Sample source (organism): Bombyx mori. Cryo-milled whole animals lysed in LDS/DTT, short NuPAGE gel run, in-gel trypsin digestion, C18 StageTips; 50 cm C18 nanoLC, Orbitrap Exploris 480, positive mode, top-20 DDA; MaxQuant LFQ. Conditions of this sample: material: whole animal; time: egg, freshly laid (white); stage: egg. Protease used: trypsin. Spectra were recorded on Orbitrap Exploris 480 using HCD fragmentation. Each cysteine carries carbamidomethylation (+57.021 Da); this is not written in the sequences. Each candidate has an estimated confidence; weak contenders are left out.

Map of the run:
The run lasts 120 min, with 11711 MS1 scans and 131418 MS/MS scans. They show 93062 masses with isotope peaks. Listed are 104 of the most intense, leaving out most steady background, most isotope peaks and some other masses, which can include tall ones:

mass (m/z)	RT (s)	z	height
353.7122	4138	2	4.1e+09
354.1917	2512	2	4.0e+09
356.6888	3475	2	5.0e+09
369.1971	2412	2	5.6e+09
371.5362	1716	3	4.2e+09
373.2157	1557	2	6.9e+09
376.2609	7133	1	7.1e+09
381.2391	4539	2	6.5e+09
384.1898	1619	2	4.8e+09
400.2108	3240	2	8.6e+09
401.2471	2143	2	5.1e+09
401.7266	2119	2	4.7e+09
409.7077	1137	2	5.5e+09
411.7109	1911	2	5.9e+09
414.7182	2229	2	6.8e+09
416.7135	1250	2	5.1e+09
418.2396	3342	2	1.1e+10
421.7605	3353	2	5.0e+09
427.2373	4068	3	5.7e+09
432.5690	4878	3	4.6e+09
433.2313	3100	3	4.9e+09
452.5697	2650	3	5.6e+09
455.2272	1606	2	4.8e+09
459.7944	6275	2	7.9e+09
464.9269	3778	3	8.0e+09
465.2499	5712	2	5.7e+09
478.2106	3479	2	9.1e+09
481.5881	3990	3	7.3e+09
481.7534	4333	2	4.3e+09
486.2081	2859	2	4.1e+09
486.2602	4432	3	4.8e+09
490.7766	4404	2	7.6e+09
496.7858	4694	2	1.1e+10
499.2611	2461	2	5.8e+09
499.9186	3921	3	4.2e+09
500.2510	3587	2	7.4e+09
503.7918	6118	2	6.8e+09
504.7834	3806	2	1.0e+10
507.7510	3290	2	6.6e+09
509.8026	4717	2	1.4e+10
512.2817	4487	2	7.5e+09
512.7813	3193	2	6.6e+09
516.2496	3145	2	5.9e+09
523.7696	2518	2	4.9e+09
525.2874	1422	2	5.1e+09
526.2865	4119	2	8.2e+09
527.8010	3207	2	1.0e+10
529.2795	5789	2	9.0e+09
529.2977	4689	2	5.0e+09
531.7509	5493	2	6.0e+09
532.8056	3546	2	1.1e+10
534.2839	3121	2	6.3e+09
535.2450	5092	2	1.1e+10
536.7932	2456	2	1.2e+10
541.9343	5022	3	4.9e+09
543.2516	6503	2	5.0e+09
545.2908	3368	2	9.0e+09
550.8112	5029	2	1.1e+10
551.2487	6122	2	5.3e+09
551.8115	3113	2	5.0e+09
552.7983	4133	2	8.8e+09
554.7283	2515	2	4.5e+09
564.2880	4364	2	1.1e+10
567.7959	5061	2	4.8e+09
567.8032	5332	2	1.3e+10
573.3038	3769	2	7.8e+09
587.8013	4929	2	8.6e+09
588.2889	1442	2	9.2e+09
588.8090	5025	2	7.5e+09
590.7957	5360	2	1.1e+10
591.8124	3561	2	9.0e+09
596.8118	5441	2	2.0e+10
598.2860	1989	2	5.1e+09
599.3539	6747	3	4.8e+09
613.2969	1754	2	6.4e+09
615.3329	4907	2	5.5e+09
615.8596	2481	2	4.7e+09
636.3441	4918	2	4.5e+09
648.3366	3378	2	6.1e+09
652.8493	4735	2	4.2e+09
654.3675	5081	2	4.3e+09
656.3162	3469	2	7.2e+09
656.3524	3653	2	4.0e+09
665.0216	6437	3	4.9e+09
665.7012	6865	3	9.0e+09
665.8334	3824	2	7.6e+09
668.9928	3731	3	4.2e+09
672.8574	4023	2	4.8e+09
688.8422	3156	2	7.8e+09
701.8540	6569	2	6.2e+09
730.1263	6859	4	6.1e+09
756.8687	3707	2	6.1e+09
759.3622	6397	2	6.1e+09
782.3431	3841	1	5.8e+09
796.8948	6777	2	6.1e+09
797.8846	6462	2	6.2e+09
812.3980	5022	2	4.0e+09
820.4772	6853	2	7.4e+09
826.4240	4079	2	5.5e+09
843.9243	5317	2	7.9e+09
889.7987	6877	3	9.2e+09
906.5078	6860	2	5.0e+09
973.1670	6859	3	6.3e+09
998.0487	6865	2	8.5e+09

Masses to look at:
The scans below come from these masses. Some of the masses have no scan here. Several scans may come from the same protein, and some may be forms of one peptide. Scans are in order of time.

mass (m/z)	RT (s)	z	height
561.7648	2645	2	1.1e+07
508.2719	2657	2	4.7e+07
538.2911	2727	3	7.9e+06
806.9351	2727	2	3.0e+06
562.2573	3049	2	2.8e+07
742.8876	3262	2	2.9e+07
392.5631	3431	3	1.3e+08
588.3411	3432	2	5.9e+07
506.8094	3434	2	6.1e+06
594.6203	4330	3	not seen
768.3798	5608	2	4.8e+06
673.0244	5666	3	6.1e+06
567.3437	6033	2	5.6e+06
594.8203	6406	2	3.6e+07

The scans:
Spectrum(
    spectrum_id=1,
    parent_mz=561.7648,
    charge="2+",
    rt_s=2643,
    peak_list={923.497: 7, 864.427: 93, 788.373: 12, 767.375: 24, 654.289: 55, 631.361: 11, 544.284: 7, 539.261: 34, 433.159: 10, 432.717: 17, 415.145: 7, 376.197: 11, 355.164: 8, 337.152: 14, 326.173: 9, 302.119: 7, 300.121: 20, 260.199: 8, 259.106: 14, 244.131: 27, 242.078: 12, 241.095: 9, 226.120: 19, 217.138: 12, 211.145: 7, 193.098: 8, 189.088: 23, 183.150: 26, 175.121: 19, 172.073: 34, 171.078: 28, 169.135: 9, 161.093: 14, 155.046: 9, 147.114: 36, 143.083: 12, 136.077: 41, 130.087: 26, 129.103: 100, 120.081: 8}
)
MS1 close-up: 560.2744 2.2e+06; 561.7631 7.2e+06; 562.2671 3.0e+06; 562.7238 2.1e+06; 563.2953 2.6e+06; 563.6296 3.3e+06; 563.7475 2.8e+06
Best hit: NGSPIDYSGGR
Conf.: near certain, 99%
Protein: Protein disulfide-isomerase (PDI, Q9GPH2)
Fragment matches: 175.121 = y1+, 376.197 = y4+, 539.261 = y5+, 654.289 = y6+, 767.375 = y7+, 864.427 = y8+, 432.717 = y8++, 172.073 = b2+, 259.106 = b3+, 155.046 = b2-NH3+, 241.095 = b3-H2O+, 242.078 = b3-NH3+, 183.150 = internal PI-CO, 211.145 = internal PI, 326.173 = internal PID, 136.077 = immonium Y

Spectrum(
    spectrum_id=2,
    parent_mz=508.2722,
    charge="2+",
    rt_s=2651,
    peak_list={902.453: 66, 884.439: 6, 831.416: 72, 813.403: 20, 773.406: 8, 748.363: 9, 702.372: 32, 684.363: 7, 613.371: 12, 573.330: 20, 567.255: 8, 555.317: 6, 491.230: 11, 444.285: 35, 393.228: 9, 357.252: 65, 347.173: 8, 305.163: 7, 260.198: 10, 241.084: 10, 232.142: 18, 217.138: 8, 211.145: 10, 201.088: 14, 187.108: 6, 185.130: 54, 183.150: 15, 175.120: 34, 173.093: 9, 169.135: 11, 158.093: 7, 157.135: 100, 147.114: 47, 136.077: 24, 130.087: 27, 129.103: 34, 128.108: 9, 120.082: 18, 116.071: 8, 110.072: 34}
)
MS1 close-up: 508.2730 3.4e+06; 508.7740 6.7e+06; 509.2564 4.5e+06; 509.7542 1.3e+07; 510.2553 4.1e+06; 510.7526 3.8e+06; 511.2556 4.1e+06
Best hit: LAEEESPIK
Conf.: near certain, 99%
Protein: Protein disulfide-isomerase (PDI, Q9GPH2)
Fragment matches: 147.114 = y1+, 260.198 = y2+, 357.252 = y3+, 444.285 = y4+, 573.330 = y5+, 702.372 = y6+, 831.416 = y7+, 902.453 = y8+, 185.130 = b2+, 129.103 = y1-H2O+, 130.087 = y1-NH3+, 555.317 = y5-H2O+, 684.363 = y6-H2O+, 813.403 = y7-H2O+, 884.439 = y8-H2O+, 157.135 = a2+, 173.093 = internal AE-CO, 183.150 = internal PI-CO, 201.088 = internal AE, 211.145 = internal PI

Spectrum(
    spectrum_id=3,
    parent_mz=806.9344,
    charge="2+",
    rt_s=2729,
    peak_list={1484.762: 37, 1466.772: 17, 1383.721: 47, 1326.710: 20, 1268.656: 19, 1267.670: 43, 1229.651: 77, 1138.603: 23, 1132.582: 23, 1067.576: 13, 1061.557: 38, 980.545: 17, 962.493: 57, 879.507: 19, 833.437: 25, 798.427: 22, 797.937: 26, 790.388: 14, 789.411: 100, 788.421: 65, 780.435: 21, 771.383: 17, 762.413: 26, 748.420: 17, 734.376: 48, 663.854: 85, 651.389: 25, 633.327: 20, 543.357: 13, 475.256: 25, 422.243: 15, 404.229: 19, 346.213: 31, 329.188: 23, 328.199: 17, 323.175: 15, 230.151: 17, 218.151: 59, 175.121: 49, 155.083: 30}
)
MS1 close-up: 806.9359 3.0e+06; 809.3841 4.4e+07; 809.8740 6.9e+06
Best hit: KTGPPAVEVTSAEQAK
Conf.: near certain, 99%
Protein: Protein disulfide-isomerase (PDI, Q9GPH2)
Fragment matches: 218.151 = y2+, 346.213 = y3+, 475.256 = y4+, 633.327 = y6+, 734.376 = y7+, 833.437 = y8+, 962.493 = y9+, 1061.557 = y10+, 1132.582 = y11+, 1229.651 = y12+, 1326.710 = y13+, 663.854 = y13++, 1383.721 = y14+, 1484.762 = y15+, 230.151 = b2+, 651.389 = b7+, 780.435 = b8+, 879.507 = b9+, 980.545 = b10+, 1067.576 = b11+, 1138.603 = b12+, 1267.670 = b13+, 1466.772 = b15+, 328.199 = y3-H2O+, 329.188 = y3-NH3+, 762.413 = b8-H2O+, 797.937 = parent-H2O++, 798.427 = parent-NH3++, 155.083 = internal GP, 323.175 = internal GPPA

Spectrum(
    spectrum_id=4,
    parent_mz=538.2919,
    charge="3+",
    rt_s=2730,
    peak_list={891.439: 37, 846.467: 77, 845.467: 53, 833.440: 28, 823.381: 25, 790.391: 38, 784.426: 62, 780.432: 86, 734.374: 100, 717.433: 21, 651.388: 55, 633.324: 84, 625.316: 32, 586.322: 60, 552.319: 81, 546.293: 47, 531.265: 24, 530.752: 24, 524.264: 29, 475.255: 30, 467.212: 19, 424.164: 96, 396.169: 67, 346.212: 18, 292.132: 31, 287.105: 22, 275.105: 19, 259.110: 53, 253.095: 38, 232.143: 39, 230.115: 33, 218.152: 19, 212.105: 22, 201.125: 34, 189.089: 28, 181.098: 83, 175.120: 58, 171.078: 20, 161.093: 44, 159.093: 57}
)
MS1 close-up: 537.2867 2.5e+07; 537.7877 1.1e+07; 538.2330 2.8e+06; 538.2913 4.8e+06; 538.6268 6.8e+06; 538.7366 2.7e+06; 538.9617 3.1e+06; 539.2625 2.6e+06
The same neutral mass as scan 3, in a different charge state and at about the same time. Shared peaks include scan 3's b7+, b8+, y2+, y3+, y4+, y6+, y7+ and y8+.
Best hit: KTGPPAVEVTSAEQAK
Conf.: near certain, 99%
Protein: Protein disulfide-isomerase (PDI, Q9GPH2)
Fragment matches: 218.152 = y2+, 346.212 = y3+, 475.255 = y4+, 546.293 = y5+, 633.324 = y6+, 734.374 = y7+, 833.440 = y8+, 552.319 = b6+, 651.388 = b7+, 780.432 = b8+, 201.125 = y2-NH3+

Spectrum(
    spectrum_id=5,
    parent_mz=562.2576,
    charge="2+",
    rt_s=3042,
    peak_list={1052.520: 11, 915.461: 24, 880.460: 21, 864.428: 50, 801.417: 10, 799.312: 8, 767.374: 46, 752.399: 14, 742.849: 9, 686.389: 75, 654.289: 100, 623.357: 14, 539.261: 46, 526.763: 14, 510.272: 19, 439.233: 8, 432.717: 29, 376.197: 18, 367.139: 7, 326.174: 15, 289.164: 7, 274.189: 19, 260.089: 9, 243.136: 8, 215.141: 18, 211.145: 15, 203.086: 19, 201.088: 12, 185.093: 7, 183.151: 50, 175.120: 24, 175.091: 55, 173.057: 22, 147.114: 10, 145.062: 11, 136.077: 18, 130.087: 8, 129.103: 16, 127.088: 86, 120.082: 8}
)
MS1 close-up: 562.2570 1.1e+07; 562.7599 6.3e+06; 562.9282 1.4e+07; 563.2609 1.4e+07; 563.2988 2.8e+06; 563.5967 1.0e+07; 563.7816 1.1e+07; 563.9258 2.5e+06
Relative to scan 1, this peptide measures about 0.99 Da heavier. The peaks in common include scan 1's y1+, y4+, y5+, y6+, y7+, y8+ and y8++. Shifted by that mass: scan 1's b2+ to 173.057, b3+ to 260.089.
Best hit: N[+0.9840]GSPIDYSGGR
Conf.: near certain, 98%
Protein: Protein disulfide-isomerase (PDI, Q9GPH2)
Fragment matches: 175.120 = y1+, 289.164 = y3+, 376.197 = y4+, 539.261 = y5+, 654.289 = y6+, 767.374 = y7+, 864.428 = y8+, 432.717 = y8++, 173.057 = b2+, 260.089 = b3+, 145.062 = a2+, 326.174 = internal PID, 136.077 = immonium Y

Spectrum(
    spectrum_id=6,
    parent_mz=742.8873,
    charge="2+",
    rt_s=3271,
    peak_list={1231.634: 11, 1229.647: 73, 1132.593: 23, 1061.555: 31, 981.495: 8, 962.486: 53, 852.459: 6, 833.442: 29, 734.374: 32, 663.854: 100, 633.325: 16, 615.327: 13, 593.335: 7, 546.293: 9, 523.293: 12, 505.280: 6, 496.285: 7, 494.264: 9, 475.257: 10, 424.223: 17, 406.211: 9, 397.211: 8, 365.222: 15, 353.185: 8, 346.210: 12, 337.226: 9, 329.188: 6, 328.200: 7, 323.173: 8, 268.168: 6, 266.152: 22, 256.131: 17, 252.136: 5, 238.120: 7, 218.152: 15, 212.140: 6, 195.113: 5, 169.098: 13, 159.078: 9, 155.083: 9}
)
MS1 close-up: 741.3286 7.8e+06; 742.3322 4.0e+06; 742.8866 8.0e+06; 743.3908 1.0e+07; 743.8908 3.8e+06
Compared with scan 4, the neutral mass is about 128.09 Da lighter. The peaks in common include that scan's y2+, y3+, y4+, y5+, y6+, y7+ and y8+. Shifted by that mass: scan 4's b6+ to 424.223 (b5+ here), b7+ to 523.293 (b6+ here).
Best hit: TGPPAVEVTSAEQAK
Conf.: near certain, 99%
Protein: Protein disulfide-isomerase (PDI, Q9GPH2)
Fragment matches: 218.152 = y2+, 346.210 = y3+, 475.257 = y4+, 546.293 = y5+, 633.325 = y6+, 734.374 = y7+, 833.442 = y8+, 962.486 = y9+, 1061.555 = y10+, 1132.593 = y11+, 1229.647 = y12+, 615.327 = y12++, 663.854 = y13++, 159.078 = b2+, 256.131 = b3+, 353.185 = b4+, 424.223 = b5+, 523.293 = b6+, 852.459 = b9+, 328.200 = y3-H2O+, 329.188 = y3-NH3+, 238.120 = b3-H2O+, 406.211 = b5-H2O+, 505.280 = b6-H2O+, 155.083 = internal GP, 169.098 = internal PA, 195.113 = internal PP, 252.136 = internal GPP, 266.152 = internal PPA, 268.168 = internal PAV, 323.173 = internal GPPA, 365.222 = internal PPAV, 397.211 = internal PAVE, 494.264 = internal PPAVE, 593.335 = internal PPAVEV

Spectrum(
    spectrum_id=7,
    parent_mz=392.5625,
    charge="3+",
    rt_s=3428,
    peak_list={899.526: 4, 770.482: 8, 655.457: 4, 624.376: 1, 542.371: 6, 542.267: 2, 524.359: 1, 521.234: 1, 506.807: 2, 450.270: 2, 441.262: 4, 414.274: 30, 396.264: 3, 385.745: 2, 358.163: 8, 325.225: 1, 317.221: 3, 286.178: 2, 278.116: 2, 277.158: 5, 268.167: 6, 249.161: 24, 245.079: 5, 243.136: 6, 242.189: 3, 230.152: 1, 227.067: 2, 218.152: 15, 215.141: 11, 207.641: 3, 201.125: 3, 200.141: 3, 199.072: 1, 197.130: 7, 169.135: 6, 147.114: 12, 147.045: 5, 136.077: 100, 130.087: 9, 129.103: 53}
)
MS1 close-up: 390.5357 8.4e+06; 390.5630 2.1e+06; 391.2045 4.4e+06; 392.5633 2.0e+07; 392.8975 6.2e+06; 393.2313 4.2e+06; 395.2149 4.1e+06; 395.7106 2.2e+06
Best hit: YLEDLKPVAK
Conf.: near certain, 99%
Protein: Protein disulfide-isomerase (PDI, Q9GPH2)
Fragment matches: 147.114 = y1+, 218.152 = y2+, 317.221 = y3+, 414.274 = y4+, 207.641 = y4++, 542.371 = y5+, 655.457 = y6+, 770.482 = y7+, 385.745 = y7++, 899.526 = y8+, 450.270 = y8++, 506.807 = y9++, 277.158 = b2+, 521.234 = b4+, 129.103 = y1-H2O+, 130.087 = y1-NH3+, 200.141 = y2-H2O+, 201.125 = y2-NH3+, 396.264 = y4-H2O+, 441.262 = y8-H2O++, 249.161 = a2+, 169.135 = internal PV-CO, 197.130 = internal PV, 215.141 = internal LE-CO, 227.067 = internal ED-H2O, 242.189 = internal LK, 243.136 = internal LE, 245.079 = internal ED, 268.167 = internal PVA, 325.225 = internal KPV, 358.163 = internal LED, 136.077 = immonium Y

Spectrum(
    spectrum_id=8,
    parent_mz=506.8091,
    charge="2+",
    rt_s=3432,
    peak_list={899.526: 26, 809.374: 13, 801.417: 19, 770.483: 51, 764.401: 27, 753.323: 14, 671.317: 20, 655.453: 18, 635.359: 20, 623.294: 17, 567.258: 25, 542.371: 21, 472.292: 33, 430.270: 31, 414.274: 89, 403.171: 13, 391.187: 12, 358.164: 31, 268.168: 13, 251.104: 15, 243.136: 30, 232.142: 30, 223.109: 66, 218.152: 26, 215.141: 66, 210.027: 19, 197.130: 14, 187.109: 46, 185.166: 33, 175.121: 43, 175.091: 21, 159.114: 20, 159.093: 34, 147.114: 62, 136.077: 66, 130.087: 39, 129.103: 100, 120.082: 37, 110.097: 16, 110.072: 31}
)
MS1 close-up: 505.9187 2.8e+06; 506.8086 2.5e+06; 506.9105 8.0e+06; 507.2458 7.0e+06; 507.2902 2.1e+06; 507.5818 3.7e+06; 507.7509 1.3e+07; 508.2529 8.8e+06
Relative to scan 7, this peptide measures about 163.06 Da lighter. The peaks in common include that scan's y1+, y2+, y4+, y5+, y6+, y7+ and y8+. Shifted by that mass: scan 7's b4+ to 358.164 (b3+ here).
Best hit: LEDLKPVAK
Conf.: near certain, 99%
Protein: Protein disulfide-isomerase (PDI, Q9GPH2)
Fragment matches: 147.114 = y1+, 218.152 = y2+, 414.274 = y4+, 542.371 = y5+, 655.453 = y6+, 770.483 = y7+, 899.526 = y8+, 243.136 = b2+, 358.164 = b3+, 129.103 = y1-H2O+, 130.087 = y1-NH3+, 215.141 = a2+, 268.168 = internal PVA

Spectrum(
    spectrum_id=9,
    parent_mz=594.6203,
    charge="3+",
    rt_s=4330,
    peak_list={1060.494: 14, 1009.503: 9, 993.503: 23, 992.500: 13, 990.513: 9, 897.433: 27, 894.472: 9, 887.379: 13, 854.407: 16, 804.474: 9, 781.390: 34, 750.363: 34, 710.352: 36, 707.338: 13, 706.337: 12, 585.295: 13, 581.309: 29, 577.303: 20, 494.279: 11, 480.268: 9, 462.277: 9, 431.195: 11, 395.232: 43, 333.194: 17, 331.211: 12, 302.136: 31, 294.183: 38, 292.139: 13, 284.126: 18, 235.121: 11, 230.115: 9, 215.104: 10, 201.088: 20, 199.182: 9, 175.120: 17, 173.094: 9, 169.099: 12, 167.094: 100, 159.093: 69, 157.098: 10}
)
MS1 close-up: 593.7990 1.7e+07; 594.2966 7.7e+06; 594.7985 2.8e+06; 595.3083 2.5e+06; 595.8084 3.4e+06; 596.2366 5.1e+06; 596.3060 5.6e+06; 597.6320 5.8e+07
Best hit: VDATQEQDLAESYGVR selected as M+1
Conf.: near certain, 99%
Protein: Protein disulfide-isomerase (PDI, Q9GPH2)
Fragment matches: 175.120 = y1+, 331.211 = y3+, 494.279 = y4+, 581.309 = y5+, 710.352 = y6+, 781.390 = y7+, 894.472 = y8+, 1009.503 = y9+, 215.104 = b2+, 887.379 = b8+

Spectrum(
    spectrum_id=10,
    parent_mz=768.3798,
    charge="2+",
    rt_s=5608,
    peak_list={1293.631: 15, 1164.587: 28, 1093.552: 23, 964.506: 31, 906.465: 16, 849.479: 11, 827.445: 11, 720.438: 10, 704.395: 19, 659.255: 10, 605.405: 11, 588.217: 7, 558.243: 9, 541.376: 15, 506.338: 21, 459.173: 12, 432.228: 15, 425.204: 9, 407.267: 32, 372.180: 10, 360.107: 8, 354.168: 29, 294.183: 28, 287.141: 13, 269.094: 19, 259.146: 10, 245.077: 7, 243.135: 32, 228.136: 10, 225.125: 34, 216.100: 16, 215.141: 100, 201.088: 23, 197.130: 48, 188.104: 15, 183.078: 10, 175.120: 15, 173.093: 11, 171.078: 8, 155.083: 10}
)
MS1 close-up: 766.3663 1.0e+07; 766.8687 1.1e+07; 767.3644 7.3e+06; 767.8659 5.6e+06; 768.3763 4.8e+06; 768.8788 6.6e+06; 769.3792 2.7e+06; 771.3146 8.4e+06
Best hit: ELEAEDEDVVLFK
Conf.: near certain, 99%
Protein: Protein disulfide-isomerase (PDI, Q9GPH2)
Fragment matches: 294.183 = y2+, 407.267 = y3+, 506.338 = y4+, 605.405 = y5+, 720.438 = y6+, 849.479 = y7+, 964.506 = y8+, 1093.552 = y9+, 1164.587 = y10+, 1293.631 = y11+, 243.135 = b2+, 372.180 = b3+, 225.125 = b2-H2O+, 354.168 = b3-H2O+, 425.204 = b4-H2O+, 215.141 = a2+, 173.093 = internal EA-CO, 183.078 = internal EA-H2O, 201.088 = internal EA, 245.077 = internal ED, 360.107 = internal DED, 459.173 = internal DEDV

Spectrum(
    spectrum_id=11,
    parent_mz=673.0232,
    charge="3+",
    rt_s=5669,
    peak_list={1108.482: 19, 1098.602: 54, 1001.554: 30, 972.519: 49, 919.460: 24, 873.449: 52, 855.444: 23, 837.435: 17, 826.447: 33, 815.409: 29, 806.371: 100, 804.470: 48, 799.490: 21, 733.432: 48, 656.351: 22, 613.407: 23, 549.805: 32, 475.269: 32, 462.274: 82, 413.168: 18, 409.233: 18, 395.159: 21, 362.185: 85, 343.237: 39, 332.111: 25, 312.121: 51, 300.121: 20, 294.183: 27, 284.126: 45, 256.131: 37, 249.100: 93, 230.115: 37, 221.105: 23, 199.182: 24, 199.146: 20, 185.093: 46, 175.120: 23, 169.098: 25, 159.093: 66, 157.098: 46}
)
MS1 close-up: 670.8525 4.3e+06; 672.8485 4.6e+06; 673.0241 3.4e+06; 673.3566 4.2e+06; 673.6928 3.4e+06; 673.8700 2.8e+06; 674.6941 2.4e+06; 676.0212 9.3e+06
Best hit: [-17.0265]-QHLLSEDLPSDWAAKPVK
Conf.: near certain, 99%
Protein: a variant or close relative of Protein disulfide-isomerase (PDI, Q9GPH2)
Fragment matches: 343.237 = y3+, 613.407 = y6+, 799.490 = y7+, 1001.554 = y9+, 1098.602 = y10+, 549.805 = y10++, 249.100 = b2+, 362.185 = b3+, 475.269 = b4+, 806.371 = b7+, 919.460 = b8+, 221.105 = a2+, 157.098 = internal PS-CO, 185.093 = internal PS, 300.121 = internal PSD, 332.111 = internal SED, 159.093 = immonium W

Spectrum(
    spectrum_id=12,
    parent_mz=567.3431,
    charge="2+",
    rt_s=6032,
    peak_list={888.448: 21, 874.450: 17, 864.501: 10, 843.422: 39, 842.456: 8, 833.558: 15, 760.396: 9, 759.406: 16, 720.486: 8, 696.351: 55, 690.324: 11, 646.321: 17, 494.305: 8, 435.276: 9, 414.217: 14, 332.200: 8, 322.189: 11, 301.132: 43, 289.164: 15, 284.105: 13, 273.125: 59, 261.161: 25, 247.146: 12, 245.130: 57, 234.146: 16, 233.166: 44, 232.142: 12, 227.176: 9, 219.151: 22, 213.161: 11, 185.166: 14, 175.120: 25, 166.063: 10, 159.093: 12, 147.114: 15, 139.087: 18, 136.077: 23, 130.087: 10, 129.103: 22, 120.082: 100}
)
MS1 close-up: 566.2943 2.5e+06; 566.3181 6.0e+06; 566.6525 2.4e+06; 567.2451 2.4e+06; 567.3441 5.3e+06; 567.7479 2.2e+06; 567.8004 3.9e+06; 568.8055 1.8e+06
Best hit: YHLLIFLSK
Conf.: near certain, 99%
Protein: Protein disulfide-isomerase (PDI, Q9GPH2)
Fragment matches: 147.114 = y1+, 234.146 = y2+, 494.305 = y4+, 833.558 = y7+, 301.132 = b2+, 414.217 = b3+, 129.103 = y1-H2O+, 130.087 = y1-NH3+, 120.082 = immonium F, 136.077 = immonium Y

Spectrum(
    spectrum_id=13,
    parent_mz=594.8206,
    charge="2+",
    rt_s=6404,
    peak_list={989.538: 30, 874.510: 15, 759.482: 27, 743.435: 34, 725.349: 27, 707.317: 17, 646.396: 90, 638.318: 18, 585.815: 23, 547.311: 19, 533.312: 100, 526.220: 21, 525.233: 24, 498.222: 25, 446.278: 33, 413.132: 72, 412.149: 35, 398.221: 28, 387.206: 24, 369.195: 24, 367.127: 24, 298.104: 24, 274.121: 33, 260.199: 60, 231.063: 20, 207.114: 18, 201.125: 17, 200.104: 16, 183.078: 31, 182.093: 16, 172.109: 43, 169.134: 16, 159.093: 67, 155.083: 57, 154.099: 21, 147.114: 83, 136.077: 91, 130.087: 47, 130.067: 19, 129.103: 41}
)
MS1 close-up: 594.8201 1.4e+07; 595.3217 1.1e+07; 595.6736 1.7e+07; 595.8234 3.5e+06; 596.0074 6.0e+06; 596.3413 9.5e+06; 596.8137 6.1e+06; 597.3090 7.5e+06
Best hit: QADDIISWLK
Conf.: near certain, 99%
Protein: Protein disulfide-isomerase (PDI, Q9GPH2)
Fragment matches: 147.114 = y1+, 260.199 = y2+, 446.278 = y3+, 533.312 = y4+, 646.396 = y5+, 759.482 = y6+, 874.510 = y7+, 989.538 = y8+, 200.104 = b2+, 129.103 = y1-H2O+, 130.087 = y1-NH3+, 182.093 = b2-H2O+, 183.078 = b2-NH3+, 298.104 = b3-NH3+, 412.149 = b4-H2O+, 413.132 = b4-NH3+, 525.233 = b5-H2O+, 526.220 = b5-NH3+, 638.318 = b6-H2O+, 725.349 = b7-H2O+, 172.109 = a2+, 585.815 = parent-H2O++, 201.125 = internal IS, 231.063 = internal DD, 274.121 = internal SW, 369.195 = internal ISW-H2O, 387.206 = internal ISW, 159.093 = immonium W

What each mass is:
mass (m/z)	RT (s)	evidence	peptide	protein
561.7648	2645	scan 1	NGSPIDYSGGR	PDI
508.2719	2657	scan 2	LAEEESPIK	PDI
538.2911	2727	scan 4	KTGPPAVEVTSAEQAK	PDI
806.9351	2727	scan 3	KTGPPAVEVTSAEQAK	PDI
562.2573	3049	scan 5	N[+0.9840]GSPIDYSGGR	PDI
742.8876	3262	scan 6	TGPPAVEVTSAEQAK	PDI
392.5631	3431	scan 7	YLEDLKPVAK	PDI
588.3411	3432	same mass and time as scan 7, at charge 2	YLEDLKPVAK	PDI
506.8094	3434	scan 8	LEDLKPVAK	PDI
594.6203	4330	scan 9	VDATQEQDLAESYGVR selected as M+1	PDI
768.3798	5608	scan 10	ELEAEDEDVVLFK	PDI
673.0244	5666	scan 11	[-17.0265]-QHLLSEDLPSDWAAKPVK	a variant or close relative of PDI
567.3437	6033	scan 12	YHLLIFLSK	PDI
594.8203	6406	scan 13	QADDIISWLK	PDI

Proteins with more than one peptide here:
- Scans 1, 2, 3, 4, 5, 6, 7, 8, 9, 10, 11, 12 and 13: 11 peptides of Protein disulfide-isomerase (PDI, Q9GPH2) or of its close relatives.